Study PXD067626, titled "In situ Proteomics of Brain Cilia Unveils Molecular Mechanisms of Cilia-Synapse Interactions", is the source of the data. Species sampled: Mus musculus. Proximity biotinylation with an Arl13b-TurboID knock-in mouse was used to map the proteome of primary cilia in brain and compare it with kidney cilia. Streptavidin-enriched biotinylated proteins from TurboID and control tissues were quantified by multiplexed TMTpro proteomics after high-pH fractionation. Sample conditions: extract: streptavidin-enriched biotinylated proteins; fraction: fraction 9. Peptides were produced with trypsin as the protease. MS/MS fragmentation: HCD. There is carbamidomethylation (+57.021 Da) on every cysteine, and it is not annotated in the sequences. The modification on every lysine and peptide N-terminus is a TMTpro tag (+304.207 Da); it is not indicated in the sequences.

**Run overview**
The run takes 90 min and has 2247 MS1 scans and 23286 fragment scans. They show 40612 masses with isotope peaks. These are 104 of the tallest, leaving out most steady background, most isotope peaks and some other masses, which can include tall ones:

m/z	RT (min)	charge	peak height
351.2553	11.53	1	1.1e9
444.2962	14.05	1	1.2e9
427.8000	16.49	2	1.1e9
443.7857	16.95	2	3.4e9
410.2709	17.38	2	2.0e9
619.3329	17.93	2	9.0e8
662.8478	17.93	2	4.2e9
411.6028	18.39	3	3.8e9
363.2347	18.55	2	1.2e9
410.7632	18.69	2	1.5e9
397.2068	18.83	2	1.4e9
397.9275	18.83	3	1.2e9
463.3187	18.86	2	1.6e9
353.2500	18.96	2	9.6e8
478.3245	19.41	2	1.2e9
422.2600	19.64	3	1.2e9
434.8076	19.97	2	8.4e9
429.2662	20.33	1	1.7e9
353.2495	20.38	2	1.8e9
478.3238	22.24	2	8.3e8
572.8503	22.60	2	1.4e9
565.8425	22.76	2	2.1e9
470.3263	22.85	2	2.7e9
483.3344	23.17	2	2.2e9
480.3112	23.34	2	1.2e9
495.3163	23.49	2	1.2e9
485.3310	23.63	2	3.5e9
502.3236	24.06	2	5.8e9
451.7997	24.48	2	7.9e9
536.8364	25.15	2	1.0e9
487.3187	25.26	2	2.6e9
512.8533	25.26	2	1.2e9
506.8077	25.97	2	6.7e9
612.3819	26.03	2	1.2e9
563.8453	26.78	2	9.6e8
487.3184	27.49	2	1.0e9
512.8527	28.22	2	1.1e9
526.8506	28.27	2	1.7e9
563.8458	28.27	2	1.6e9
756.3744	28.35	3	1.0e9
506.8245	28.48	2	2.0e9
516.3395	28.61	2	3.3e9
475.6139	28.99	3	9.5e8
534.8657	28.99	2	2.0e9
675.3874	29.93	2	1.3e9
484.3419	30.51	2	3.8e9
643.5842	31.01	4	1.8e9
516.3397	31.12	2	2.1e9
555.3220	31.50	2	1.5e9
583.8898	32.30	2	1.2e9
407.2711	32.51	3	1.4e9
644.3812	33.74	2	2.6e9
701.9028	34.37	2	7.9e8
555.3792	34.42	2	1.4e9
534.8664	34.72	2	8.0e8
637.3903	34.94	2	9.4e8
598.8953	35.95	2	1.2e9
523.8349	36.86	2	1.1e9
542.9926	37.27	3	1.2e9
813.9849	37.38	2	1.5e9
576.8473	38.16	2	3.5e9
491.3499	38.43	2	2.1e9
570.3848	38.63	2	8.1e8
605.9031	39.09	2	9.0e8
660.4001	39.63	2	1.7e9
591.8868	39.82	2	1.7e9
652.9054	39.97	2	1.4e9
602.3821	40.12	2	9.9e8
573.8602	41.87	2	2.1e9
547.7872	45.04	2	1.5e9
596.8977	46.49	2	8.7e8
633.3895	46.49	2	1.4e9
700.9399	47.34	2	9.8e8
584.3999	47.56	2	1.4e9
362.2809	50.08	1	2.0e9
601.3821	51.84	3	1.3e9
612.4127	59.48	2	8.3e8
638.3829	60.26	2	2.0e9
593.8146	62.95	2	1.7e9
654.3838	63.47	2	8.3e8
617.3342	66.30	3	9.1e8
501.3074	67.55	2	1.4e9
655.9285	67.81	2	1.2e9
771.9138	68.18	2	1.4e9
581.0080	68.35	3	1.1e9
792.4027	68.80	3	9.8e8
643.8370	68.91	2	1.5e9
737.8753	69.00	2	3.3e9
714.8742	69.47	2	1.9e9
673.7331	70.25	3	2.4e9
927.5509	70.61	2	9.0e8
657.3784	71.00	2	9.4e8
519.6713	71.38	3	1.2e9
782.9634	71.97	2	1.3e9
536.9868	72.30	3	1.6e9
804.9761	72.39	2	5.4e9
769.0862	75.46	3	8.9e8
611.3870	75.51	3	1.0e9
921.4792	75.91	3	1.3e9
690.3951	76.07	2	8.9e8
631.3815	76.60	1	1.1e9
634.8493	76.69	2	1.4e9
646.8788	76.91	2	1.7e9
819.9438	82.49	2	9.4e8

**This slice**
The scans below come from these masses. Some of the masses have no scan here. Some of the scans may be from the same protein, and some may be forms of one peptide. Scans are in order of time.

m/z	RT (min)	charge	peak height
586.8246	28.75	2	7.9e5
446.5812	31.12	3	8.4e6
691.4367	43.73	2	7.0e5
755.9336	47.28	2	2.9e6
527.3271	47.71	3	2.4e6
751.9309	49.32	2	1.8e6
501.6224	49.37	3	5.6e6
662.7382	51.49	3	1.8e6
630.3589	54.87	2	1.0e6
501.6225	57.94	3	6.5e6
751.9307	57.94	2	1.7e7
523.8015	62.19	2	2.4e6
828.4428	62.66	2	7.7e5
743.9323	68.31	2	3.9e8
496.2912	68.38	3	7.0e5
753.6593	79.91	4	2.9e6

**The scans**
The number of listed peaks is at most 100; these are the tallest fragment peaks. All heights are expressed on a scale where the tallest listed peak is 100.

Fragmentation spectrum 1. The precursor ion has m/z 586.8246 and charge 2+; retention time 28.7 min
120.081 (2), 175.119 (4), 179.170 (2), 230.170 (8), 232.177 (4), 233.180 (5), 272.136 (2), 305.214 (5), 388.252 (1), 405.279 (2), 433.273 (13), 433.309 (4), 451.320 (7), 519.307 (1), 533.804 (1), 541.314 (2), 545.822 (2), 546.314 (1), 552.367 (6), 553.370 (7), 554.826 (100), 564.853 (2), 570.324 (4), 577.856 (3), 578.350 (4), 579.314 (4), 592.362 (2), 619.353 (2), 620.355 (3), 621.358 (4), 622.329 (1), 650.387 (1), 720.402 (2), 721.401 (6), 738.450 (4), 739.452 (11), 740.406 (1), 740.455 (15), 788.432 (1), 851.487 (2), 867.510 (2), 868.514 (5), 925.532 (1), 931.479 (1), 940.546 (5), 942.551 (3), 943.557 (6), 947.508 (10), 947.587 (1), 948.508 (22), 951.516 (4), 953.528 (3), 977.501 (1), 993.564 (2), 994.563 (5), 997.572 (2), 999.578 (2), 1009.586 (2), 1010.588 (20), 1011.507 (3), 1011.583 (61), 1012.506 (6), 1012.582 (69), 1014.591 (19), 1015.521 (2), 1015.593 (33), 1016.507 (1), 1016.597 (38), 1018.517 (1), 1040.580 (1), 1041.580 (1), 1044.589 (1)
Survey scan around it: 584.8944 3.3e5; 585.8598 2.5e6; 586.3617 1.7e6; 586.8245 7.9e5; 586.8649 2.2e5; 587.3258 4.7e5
Matched peaks:
175.119: y1 +R
622.329: y5
721.401: y6 +V
650.387: b3 +M[+15.9949]VV
272.136: y2-NH3
554.826: prec-CH4SO^2
120.081: imm(F)
305.214: tag ion
Best hit: M[+15.9949]VVSFNR
Chance of being right: 90%
Lower-ranked matches: -
Protein: Ras GTPase-activating-like protein IQGAP2 (Iqgap2, Q3UQ44) (or a close relative)

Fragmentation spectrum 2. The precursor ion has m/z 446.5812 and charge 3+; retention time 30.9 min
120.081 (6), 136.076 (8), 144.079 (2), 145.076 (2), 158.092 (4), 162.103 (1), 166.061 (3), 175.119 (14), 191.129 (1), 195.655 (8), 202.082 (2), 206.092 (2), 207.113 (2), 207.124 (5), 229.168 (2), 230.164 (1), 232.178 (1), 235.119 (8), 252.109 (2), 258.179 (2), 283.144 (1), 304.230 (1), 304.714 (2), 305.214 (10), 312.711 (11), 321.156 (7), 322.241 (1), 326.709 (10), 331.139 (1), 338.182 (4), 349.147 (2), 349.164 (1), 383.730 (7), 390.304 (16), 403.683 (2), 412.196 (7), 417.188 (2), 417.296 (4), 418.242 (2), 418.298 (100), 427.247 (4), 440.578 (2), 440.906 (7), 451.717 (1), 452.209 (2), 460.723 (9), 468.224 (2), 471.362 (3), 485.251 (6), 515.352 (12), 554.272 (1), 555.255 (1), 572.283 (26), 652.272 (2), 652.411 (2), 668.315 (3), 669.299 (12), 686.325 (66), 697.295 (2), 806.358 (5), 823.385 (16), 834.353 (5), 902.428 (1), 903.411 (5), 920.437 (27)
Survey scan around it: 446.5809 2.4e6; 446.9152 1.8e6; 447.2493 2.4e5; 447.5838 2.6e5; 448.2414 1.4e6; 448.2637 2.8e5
Matched peaks:
175.119: y1 +R
338.182: y2 +Y
485.251: y3 +F
572.283: y4 +S
686.325: y5 +N
823.385: y6 +H
412.196: y6^2
920.437: y7 +P
460.723: y7^2
418.298: b1 +I
515.352: b2 +P
652.411: b3 +H
326.709: b3^2
383.730: b4^2 +N
427.247: b5^2 +S
158.092: y1-NH3
321.156: y2-NH3
468.224: y3-NH3
554.272: y4-H2O
555.255: y4-NH3
668.315: y5-H2O
669.299: y5-NH3
806.358: y6-NH3
403.683: y6-NH3^2
902.428: y7-H2O
903.411: y7-NH3
451.717: y7-H2O^2
452.209: y7-NH3^2
418.242: b5-H2O^2
390.304: a1
440.578: prec-H2O^3
440.906: prec-NH3^3
202.082: int(NS)
207.124: int(PH-CO)
235.119: int(PH)
252.109: int(HN)
349.164: int(PHN)
120.081: imm(F)
136.076: imm(Y)
305.214: tag ion
Best hit: IPHNSFYR
Chance of being right: 99%
Lower-ranked matches: -
Protein: Monoacylglycerol lipase ABHD6 (Abhd6, Q8R2Y0)

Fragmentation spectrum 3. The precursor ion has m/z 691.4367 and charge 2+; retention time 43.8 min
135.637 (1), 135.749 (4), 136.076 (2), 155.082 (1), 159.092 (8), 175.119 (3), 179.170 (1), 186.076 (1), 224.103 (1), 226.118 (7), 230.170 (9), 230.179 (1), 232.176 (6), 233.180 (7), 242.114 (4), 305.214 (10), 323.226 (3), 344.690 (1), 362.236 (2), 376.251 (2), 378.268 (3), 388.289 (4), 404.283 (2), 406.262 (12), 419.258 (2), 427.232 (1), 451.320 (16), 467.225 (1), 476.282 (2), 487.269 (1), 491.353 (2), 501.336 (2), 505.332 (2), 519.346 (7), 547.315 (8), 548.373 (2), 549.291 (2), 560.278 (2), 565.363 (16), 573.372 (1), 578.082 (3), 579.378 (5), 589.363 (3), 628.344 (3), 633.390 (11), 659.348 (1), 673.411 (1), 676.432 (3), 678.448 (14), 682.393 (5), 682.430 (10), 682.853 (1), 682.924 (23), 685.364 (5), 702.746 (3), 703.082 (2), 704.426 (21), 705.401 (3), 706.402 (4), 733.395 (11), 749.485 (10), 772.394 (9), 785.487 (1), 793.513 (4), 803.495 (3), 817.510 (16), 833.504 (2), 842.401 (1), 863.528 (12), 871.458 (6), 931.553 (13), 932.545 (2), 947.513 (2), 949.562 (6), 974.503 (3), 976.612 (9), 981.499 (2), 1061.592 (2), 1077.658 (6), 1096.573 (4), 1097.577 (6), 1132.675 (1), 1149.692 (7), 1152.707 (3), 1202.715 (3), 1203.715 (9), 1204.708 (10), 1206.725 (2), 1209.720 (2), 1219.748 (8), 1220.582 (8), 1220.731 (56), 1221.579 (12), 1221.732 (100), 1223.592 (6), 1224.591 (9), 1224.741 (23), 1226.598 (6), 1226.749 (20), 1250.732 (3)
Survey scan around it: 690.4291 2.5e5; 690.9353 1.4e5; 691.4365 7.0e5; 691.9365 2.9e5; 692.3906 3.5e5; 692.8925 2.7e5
Matched peaks:
451.320: y1 +K
565.363: y2 +N
678.448: y3 +L
749.485: y4 +A
863.528: y5 +N
976.612: y6 +L
406.262: b1 +T
519.346: b2 +L
633.390: b3 +N
704.426: b4 +A
817.510: b5 +L
931.553: b6 +N
501.336: b2-H2O
378.268: a1
491.353: a2
676.432: a4
682.430: prec-H2O^2
682.924: prec-NH3^2
305.214: tag ion
Best hit: TLNALNK
Chance of being right: 99%
Lower-ranked matches: -
Protein: Ras GTPase-activating-like protein IQGAP2 (Iqgap2, Q3UQ44)

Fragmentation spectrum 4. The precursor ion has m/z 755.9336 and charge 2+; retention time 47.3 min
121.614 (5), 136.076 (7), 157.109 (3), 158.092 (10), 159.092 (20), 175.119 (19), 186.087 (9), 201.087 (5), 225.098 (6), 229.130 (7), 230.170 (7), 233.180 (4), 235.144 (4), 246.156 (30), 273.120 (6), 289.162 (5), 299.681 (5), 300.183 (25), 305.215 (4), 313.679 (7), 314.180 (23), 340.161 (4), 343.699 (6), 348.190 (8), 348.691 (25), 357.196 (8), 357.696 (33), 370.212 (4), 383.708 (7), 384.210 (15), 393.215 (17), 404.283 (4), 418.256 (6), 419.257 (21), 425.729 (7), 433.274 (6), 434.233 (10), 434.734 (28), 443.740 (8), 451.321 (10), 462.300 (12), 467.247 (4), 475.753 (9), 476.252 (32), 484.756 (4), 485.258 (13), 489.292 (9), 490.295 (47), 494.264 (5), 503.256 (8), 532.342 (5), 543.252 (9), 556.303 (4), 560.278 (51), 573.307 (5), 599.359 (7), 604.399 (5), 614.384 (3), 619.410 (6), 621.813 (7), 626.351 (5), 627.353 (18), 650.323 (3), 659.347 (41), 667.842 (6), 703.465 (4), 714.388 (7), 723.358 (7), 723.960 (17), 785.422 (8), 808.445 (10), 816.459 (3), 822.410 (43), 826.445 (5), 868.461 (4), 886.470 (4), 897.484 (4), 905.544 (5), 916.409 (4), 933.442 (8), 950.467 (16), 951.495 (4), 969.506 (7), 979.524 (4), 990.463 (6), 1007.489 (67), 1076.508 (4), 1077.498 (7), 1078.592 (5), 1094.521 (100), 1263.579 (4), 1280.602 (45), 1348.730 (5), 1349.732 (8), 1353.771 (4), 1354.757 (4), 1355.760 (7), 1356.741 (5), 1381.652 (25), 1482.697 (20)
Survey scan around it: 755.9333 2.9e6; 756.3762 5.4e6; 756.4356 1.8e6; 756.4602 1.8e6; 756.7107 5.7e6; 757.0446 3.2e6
Matched peaks:
451.321: y1 +K
614.384: y2 +Y
816.459: y4 +MA
979.524: y5 +Y
1078.592: y6 +V
433.274: b1 +Q
532.342: b2 +V
826.445: b4 +YM
897.484: b5 +A
808.445: b4-H2O
136.076: imm(Y)
305.215: tag ion
Best hit: QVYMAYK
Chance of being right: 80%
Lower-ranked matches: another sequence or form (20%)
Protein: Dihydropyrimidinase-related protein 1 (Crmp1, P97427), if the peptide is right

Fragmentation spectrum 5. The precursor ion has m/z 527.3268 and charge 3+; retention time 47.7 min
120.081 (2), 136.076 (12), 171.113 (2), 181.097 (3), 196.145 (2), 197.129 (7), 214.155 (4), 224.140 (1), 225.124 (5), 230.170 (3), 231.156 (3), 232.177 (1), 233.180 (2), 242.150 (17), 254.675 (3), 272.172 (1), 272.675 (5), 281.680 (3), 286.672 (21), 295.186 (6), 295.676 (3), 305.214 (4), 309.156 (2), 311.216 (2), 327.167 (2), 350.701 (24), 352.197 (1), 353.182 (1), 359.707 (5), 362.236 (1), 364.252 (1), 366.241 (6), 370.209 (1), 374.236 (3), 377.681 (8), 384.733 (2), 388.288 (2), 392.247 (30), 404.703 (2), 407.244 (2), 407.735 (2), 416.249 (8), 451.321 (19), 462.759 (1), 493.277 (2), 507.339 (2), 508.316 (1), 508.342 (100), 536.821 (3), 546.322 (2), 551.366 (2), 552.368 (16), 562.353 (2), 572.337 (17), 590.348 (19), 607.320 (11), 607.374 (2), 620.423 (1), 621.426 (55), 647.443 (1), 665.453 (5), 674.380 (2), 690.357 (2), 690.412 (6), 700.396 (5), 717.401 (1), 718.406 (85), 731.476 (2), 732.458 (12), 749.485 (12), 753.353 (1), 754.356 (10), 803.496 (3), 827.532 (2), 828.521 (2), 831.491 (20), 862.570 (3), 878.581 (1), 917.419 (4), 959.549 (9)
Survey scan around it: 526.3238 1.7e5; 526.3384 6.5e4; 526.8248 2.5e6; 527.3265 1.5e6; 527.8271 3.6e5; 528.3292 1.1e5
Matched peaks:
451.321: y1 +K
508.342: y2 +G
254.675: y2^2
621.426: y3 +L
311.216: y3^2
749.485: y4 +Q
862.570: y5 +L
392.247: b1 +S
590.348: b3 +PT
718.406: b4 +Q
831.491: b5 +L
959.549: b6 +Q
731.476: y4-H2O
732.458: y4-NH3
572.337: b3-H2O
700.396: b4-H2O
364.252: a1
562.353: a3
690.412: a4
803.496: a5
171.113: int(LG)
214.155: int(QL-CO)
242.150: int(QL)
309.156: int(PTQ-H2O)
327.167: int(PTQ)
370.209: int(QLQ)
305.214: tag ion
Best hit: SPTQLQLGK
Chance of being right: 99%
Lower-ranked matches: -
Protein: Rho GTPase-activating protein 32 (Arhgap32, Q811P8)

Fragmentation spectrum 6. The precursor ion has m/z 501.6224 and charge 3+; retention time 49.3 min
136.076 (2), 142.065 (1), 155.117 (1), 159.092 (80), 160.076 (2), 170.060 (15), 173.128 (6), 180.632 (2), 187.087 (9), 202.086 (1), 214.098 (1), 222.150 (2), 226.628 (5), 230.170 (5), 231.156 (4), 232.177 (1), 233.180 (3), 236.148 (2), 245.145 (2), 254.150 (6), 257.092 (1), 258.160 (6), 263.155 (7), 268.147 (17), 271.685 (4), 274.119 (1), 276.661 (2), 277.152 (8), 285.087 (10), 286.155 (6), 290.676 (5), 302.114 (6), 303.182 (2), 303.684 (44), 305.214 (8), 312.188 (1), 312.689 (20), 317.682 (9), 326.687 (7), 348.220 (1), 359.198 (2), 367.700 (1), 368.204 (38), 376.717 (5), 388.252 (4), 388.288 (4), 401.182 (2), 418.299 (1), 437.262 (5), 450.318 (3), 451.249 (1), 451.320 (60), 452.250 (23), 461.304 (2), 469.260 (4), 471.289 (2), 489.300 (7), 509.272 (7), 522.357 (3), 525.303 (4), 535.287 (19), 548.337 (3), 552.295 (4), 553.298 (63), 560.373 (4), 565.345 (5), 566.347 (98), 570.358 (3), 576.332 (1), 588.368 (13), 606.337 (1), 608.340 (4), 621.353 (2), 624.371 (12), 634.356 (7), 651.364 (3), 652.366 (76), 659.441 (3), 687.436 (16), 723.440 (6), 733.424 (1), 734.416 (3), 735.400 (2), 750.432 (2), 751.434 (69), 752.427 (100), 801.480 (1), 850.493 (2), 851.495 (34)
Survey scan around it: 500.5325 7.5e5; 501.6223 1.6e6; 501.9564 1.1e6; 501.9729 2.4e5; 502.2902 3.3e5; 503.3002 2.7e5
Matched peaks:
451.320: y1 +K
566.347: y2 +D
752.427: y3 +W
376.717: y3^2
851.495: y4 +V
452.250: b1 +M[+15.9949]
553.298: b2 +T
652.366: b3 +V
751.434: b4 +V
548.337: y2-H2O
734.416: y3-H2O
735.400: y3-NH3
368.204: y3-NH3^2
489.300: b2-CH4SO
535.287: b2-H2O
588.368: b3-CH4SO
634.356: b3-H2O
687.436: b4-CH4SO
733.424: b4-H2O
525.303: a2
624.371: a3
723.440: a4
258.160: int(VW-CO)
274.119: int(WD-CO)
286.155: int(VW)
302.114: int(WD)
401.182: int(VWD)
159.092: imm(W)
305.214: tag ion
Best hit: M[+15.9949]TVVWDK
Chance of being right: 99%
Lower-ranked matches: -
Protein: Dihydropyrimidinase-related protein 1 (Crmp1, P97427)

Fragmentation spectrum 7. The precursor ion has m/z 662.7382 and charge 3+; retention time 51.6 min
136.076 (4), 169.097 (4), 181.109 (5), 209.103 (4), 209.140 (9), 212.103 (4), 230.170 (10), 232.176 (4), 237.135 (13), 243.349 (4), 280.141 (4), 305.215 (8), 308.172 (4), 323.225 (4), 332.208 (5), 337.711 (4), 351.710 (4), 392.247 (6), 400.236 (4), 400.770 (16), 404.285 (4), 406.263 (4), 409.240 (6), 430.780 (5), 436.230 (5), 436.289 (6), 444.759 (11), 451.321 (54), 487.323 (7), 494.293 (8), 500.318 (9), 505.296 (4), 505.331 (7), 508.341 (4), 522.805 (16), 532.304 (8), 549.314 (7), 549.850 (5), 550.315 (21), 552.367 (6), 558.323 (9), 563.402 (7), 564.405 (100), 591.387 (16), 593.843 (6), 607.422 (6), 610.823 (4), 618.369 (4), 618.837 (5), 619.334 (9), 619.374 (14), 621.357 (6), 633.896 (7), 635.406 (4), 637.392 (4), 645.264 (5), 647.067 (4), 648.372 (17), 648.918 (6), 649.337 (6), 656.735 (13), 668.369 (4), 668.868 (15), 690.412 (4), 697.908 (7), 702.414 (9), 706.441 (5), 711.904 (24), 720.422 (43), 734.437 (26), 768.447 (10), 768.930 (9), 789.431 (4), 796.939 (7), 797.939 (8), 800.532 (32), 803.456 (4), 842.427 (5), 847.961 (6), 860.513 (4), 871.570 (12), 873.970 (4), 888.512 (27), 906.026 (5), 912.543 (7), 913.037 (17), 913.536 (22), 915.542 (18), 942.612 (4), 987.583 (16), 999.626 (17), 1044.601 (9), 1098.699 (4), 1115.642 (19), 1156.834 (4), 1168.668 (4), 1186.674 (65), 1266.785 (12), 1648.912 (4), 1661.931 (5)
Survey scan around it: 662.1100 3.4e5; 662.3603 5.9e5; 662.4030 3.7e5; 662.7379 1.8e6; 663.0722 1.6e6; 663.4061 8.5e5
Matched peaks:
451.321: y1 +K
564.405: y2 +I
800.532: y4 +HV
400.770: y4^2
871.570: y5 +A
436.289: y5^2
942.612: y6 +A
999.626: y7 +G
500.318: y7^2
1098.699: y8 +V
549.850: y8^2
1266.785: y10 +PA
633.896: y10^2
392.247: b1 +S
505.331: b2 +I
619.374: b3 +N
720.422: b4 +T
888.512: b6 +PA
987.583: b7 +V
1044.601: b8 +G
1115.642: b9 +A
1186.674: b10 +A
711.904: b12^2 +HV
768.447: b13^2 +I
487.323: b2-H2O
702.414: b4-H2O
1168.668: b10-H2O
860.513: a6
656.735: prec-H2O^3
169.097: int(PA)
181.109: int(AH-CO)
209.103: int(AH)
209.140: int(HV-CO)
237.135: int(HV)
280.141: int(AAH)
308.172: int(AHV)
305.215: tag ion
Best hit: SINTPAVGAAHVIK
Chance of being right: 99%
Lower-ranked matches: -
Protein: Rho GTPase-activating protein 32 (Arhgap32, Q811P8)

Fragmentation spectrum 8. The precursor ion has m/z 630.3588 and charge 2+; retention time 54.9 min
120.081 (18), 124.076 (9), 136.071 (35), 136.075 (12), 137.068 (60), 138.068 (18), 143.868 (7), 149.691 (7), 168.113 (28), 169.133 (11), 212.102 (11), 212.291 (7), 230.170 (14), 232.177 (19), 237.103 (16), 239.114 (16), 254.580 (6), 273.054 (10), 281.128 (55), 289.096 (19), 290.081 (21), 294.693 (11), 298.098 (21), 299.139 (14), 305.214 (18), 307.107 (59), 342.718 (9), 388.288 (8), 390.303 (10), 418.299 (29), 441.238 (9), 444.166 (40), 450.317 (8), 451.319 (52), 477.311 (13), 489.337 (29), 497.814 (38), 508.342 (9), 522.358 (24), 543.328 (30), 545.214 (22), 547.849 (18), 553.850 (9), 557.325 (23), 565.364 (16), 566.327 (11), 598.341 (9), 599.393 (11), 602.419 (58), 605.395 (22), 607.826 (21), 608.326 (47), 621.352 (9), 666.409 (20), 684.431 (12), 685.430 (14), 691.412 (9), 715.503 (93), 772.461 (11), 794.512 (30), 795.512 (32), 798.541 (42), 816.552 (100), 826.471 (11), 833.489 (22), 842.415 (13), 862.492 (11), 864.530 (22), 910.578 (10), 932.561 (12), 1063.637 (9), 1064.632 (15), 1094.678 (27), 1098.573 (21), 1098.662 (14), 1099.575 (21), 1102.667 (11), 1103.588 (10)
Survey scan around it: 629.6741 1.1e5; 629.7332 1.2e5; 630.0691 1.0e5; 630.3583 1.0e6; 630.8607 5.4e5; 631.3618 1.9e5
Matched peaks:
307.107: y2 +CQ
444.166: y3 +H
545.214: y4 +T
842.415: y7 +ALL
418.299: b1 +I
489.337: b2 +A
602.419: b3 +L
715.503: b4 +L
816.552: b5 +T
477.311: b6^2 +H
557.325: b7^2 +C
289.096: y2-H2O
290.081: y2-NH3
798.541: b5-H2O
390.303: a1
621.352: prec-H2O^2
305.214: tag ion
Best hit: IALLTHCQ
Chance of being right: 99%
Lower-ranked matches: -
Protein: Disco interacting protein 2 homolog C (Dip2c, E9PWR4)

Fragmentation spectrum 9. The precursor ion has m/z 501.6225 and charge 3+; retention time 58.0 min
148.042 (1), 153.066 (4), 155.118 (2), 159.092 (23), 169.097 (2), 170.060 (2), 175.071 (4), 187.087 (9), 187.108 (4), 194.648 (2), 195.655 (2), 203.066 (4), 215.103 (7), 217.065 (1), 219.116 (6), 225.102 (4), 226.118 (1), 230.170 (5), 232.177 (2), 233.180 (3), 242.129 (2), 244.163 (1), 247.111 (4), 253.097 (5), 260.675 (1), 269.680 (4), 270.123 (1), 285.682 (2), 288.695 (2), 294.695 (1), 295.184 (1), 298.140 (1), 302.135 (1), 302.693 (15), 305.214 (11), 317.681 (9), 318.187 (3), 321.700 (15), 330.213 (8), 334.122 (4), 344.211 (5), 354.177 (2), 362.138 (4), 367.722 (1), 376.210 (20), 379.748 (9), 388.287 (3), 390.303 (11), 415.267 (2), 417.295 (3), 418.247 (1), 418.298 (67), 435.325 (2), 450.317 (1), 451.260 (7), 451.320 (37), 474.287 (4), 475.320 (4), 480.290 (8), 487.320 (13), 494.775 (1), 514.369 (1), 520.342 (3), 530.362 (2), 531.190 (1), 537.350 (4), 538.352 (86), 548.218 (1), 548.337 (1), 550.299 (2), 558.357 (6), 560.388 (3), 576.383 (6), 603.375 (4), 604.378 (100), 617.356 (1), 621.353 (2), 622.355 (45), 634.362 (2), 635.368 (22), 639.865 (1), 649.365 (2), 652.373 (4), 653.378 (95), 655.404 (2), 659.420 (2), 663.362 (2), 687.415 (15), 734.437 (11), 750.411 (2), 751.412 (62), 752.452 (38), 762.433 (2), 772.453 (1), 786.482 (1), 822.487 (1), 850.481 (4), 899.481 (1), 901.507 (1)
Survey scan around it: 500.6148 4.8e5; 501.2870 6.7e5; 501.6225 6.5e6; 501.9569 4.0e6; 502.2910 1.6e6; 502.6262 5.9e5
Matched peaks:
451.320: y1 +K
538.352: y2 +S
269.680: y2^2
653.378: y3 +D
752.452: y4 +V
899.481: y5 +M[+15.9949]
418.298: b1 +I
604.378: b2 +W
751.412: b3 +M[+15.9949]
850.481: b4 +V
520.342: y2-H2O
260.675: y2-H2O^2
635.368: y3-H2O
318.187: y3-H2O^2
734.437: y4-H2O
367.722: y4-H2O^2
687.415: b3-CH4SO
786.482: b4-CH4SO
901.507: b5-CH4SO
390.303: a1
576.383: a2
822.487: a4
480.290: prec-CH4SO^3
175.071: int(DS-CO)
187.108: int(VD-CO)
203.066: int(DS)
215.103: int(VD)
219.116: int(M[+15.9949]V-CO)
247.111: int(M[+15.9949]V)
302.135: int(VDS)
334.122: int(WM[+15.9949])
362.138: int(M[+15.9949]VD)
548.218: int(WM[+15.9949]VD)
159.092: imm(W)
305.214: tag ion
Best hit: IWM[+15.9949]VDSK
Chance of being right: 99%
Lower-ranked matches: -
Protein: NADP-dependent malic enzyme, mitochondrial (Me3, Q8BMF3)

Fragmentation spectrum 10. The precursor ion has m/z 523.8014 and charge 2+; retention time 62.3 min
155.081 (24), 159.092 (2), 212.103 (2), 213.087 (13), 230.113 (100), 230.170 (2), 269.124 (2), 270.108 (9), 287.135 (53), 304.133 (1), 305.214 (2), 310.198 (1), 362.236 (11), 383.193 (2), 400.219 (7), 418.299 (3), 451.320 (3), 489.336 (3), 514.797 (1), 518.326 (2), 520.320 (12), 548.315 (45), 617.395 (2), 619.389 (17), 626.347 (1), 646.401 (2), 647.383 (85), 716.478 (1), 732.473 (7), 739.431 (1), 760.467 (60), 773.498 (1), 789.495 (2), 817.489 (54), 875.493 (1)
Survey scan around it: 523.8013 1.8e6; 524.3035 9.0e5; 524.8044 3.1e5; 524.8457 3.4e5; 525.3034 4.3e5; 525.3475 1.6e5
Matched peaks:
230.113: y2 +PN
287.135: y3 +G
400.219: y4 +L
362.236: b1 +G
548.315: b2 +W
647.383: b3 +V
760.467: b4 +L
817.489: b5 +G
212.103: y2-H2O
213.087: y2-NH3
269.124: y3-H2O
270.108: y3-NH3
383.193: y4-NH3
520.320: a2
619.389: a3
732.473: a4
789.495: a5
514.797: prec-H2O^2
155.081: int(GP)
159.092: imm(W)
305.214: tag ion
Best hit: GWVLGPN
Chance of being right: 98%
Lower-ranked matches: -
Protein: 26S proteasome non-ATPase regulatory subunit 8 (Psmd8, Q9CX56)

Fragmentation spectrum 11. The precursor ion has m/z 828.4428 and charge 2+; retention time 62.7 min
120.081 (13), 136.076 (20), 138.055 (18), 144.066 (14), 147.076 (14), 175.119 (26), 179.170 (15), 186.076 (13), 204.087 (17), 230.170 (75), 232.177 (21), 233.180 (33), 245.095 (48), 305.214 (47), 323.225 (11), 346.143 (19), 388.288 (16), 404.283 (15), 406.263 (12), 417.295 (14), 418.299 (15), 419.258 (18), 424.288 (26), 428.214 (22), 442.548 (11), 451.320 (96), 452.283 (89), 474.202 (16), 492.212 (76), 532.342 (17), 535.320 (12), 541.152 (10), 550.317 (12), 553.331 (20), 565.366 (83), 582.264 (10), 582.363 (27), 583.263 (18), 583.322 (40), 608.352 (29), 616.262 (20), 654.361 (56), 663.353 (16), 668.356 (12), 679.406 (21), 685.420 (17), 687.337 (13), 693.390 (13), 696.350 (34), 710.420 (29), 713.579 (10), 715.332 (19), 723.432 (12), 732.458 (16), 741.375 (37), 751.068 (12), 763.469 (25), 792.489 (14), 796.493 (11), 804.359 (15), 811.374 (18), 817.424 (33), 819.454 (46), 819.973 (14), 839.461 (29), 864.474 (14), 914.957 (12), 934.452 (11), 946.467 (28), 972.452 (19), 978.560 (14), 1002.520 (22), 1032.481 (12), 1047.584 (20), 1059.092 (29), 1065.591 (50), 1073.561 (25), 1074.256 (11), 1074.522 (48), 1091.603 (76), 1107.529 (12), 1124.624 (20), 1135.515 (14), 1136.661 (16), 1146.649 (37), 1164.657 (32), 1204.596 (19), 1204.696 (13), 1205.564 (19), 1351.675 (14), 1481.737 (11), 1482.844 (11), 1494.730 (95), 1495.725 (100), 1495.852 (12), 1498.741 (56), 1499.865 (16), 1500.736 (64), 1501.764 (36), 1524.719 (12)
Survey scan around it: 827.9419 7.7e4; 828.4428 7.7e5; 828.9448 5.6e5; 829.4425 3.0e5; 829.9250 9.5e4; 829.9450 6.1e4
Matched peaks:
451.320: y1 +K
582.363: y2 +M
710.420: y3 +Q
839.461: y4 +E
1002.520: y5 +Y
1073.561: y6 +A
1204.596: y7 +M
452.283: b1 +F
583.322: b2 +M
654.361: b3 +A
817.424: b4 +Y
946.467: b5 +E
1074.522: b6 +Q
1205.564: b7 +M
693.390: y3-NH3
424.288: a1
492.212: int(AYEQ)
120.081: imm(F)
136.076: imm(Y)
305.214: tag ion
Best hit: FMAYEQMK
Chance of being right: 99%
Lower-ranked matches: -
Protein: Mitochondrial adenyl nucleotide antiporter SLC25A25 (Slc25a25, A2ASZ8)

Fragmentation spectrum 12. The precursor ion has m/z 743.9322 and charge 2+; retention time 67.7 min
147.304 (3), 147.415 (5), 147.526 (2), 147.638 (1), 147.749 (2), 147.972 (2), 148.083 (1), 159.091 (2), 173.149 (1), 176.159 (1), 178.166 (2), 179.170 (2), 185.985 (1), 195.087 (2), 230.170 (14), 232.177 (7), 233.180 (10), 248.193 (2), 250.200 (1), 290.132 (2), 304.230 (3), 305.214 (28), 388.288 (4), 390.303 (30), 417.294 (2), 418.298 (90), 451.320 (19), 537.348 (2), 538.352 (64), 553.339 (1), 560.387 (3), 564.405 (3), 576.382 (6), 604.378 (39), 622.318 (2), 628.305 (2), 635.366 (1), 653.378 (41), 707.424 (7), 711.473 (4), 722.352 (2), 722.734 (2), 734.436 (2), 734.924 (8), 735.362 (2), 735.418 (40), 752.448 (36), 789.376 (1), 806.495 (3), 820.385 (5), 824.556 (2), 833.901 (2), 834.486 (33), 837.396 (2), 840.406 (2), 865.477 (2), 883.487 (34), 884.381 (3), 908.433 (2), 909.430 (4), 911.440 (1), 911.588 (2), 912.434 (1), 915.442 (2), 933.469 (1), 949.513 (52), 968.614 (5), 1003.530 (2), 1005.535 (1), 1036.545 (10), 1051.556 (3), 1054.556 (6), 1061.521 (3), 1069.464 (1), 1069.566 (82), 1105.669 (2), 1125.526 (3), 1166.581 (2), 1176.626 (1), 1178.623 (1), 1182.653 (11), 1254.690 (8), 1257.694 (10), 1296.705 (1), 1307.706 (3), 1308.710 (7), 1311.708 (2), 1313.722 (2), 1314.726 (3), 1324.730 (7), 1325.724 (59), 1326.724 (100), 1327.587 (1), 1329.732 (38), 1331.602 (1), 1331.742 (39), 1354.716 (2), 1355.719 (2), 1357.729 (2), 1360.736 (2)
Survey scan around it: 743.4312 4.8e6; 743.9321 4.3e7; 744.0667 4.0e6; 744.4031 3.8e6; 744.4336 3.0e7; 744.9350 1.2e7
Compared with scan 9, this peptide measures about 16.00 Da lighter. The peaks in common include that scan's b1, b2, y1, y2, y3 and y4. Moved by the same mass: that scan's b3 to 735.418, b4 to 834.486, y5 to 883.487.
Matched peaks:
451.320: y1 +K
538.352: y2 +S
653.378: y3 +D
752.448: y4 +V
883.487: y5 +M
1069.566: y6 +W
418.298: b1 +I
604.378: b2 +W
735.418: b3 +M
834.486: b4 +V
949.513: b5 +D
1036.545: b6 +S
635.366: y3-H2O
734.436: y4-H2O
865.477: y5-H2O
1051.556: y6-H2O
390.303: a1
576.382: a2
707.424: a3
806.495: a4
734.924: prec-H2O^2
159.091: imm(W)
305.214: tag ion
Best hit: IWMVDSK
Chance of being right: 99%
Lower-ranked matches: -
Protein: NADP-dependent malic enzyme, mitochondrial (Me3, Q8BMF3)

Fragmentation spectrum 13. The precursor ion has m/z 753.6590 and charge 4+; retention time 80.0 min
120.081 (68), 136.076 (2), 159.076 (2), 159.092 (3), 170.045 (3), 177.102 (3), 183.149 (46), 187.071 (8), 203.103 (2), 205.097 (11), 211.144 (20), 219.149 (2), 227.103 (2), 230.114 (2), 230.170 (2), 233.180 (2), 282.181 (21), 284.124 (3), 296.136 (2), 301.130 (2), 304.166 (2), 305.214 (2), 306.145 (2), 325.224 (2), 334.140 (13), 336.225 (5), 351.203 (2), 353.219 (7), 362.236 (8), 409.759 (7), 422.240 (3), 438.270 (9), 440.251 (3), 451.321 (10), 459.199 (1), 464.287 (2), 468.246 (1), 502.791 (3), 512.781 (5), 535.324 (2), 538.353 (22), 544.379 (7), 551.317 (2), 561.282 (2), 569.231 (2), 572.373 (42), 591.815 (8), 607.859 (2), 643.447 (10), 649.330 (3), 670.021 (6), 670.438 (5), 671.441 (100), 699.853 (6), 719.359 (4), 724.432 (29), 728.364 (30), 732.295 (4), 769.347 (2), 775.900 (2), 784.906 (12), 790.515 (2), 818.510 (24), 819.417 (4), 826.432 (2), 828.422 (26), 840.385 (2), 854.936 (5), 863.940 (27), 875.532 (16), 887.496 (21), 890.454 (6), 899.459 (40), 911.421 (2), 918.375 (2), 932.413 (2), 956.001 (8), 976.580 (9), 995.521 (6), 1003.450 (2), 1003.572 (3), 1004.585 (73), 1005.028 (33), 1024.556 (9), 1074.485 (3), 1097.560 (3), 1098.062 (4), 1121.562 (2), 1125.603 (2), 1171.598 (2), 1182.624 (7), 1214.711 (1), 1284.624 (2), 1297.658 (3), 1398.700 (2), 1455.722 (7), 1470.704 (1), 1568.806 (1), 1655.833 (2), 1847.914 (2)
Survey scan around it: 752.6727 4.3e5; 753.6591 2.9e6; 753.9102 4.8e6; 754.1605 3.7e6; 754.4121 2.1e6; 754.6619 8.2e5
Matched peaks:
451.321: y1 +K
538.353: y2 +S
724.432: y3 +W
887.496: y4 +Y
1024.556: y5 +H
512.781: y5^2
1125.603: y6 +T
1182.624: y7 +G
591.815: y7^2
1297.658: y8 +D
649.330: y8^2
1398.700: y9 +T
699.853: y9^2
1455.722: y10 +G
728.364: y10^2
1568.806: y11 +L
784.906: y11^2
1655.833: y12 +S
828.422: y12^2
863.940: y13^2 +A
899.459: y14^2 +A
956.001: y15^2 +I
670.021: y16^3 +P
1097.560: y18^2 +GE
362.236: b1 +G
572.373: b3 +PL
671.441: b4 +V
818.510: b5 +F
875.532: b6 +G
1214.711: b9 +EPI
719.359: y10-H2O^2
775.900: y11-H2O^2
819.417: y12-H2O^2
854.936: y13-H2O^2
890.454: y14-H2O^2
995.521: y16-H2O^2
544.379: a3
643.447: a4
790.515: a5
159.076: int(AS)
177.102: int(FG-CO)
183.149: int(PL-CO)
187.071: int(GE)
205.097: int(FG)
211.144: int(PL)
227.103: int(EP)
230.114: int(AAS)
282.181: int(PIA)
284.124: int(GEP)
296.136: int(GTH)
301.130: int(HY)
304.166: int(VFG)
334.140: int(FGE)
353.219: int(PIAA)
440.251: int(PIAAS)
459.199: int(GTHY)
120.081: imm(F)
136.076: imm(Y)
159.092: imm(W)
305.214: tag ion
1098.062: y18^2 isotope
Best hit: GPLVFGEPIAASLGTDGTHYWSK
Chance of being right: 99%
Lower-ranked matches: -
Protein: Dihydropyrimidinase-related protein 1 (Crmp1, P97427)

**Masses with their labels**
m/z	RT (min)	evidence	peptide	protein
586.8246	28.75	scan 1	M[+15.9949]VVSFNR	Iqgap2 (or a close relative)
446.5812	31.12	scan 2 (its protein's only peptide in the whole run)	IPHNSFYR	Abhd6 (rests on one peptide)
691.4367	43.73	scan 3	TLNALNK	Iqgap2
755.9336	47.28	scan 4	QVYMAYK (uncertain)	Crmp1, if the peptide is right
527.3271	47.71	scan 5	SPTQLQLGK	Arhgap32
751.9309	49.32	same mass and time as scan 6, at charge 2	M[+15.9949]TVVWDK	Crmp1
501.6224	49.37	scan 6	M[+15.9949]TVVWDK	Crmp1
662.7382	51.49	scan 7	SINTPAVGAAHVIK	Arhgap32
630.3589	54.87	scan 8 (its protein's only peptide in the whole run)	IALLTHCQ	Dip2c (rests on one peptide)
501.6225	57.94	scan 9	IWM[+15.9949]VDSK	Me3
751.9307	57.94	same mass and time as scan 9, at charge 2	IWM[+15.9949]VDSK	Me3
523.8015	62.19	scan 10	GWVLGPN	Psmd8
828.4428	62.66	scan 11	FMAYEQMK	Slc25a25
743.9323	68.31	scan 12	IWMVDSK	Me3
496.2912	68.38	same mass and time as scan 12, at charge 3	IWMVDSK	Me3
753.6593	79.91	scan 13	GPLVFGEPIAASLGTDGTHYWSK	Crmp1

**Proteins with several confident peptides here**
- Scans 1 and 3: 2 peptides of Ras GTPase-activating-like protein IQGAP2 (Iqgap2, Q3UQ44). These scans cover residues 967-973 and 1424-1430 of its 1575 residues. 1 of the peptides could also come from a close relative.
- Scans 5 and 7: 2 peptides of Rho GTPase-activating protein 32 (Arhgap32, Q811P8). These scans cover residues 255-268 and 952-960 of its 2089 residues.
- Scans 6 and 13: 2 peptides of Dihydropyrimidinase-related protein 1 (Crmp1, P97427). These scans cover residues 271-293 and 362-368 of its 572 residues. Scan 4 may belong here too.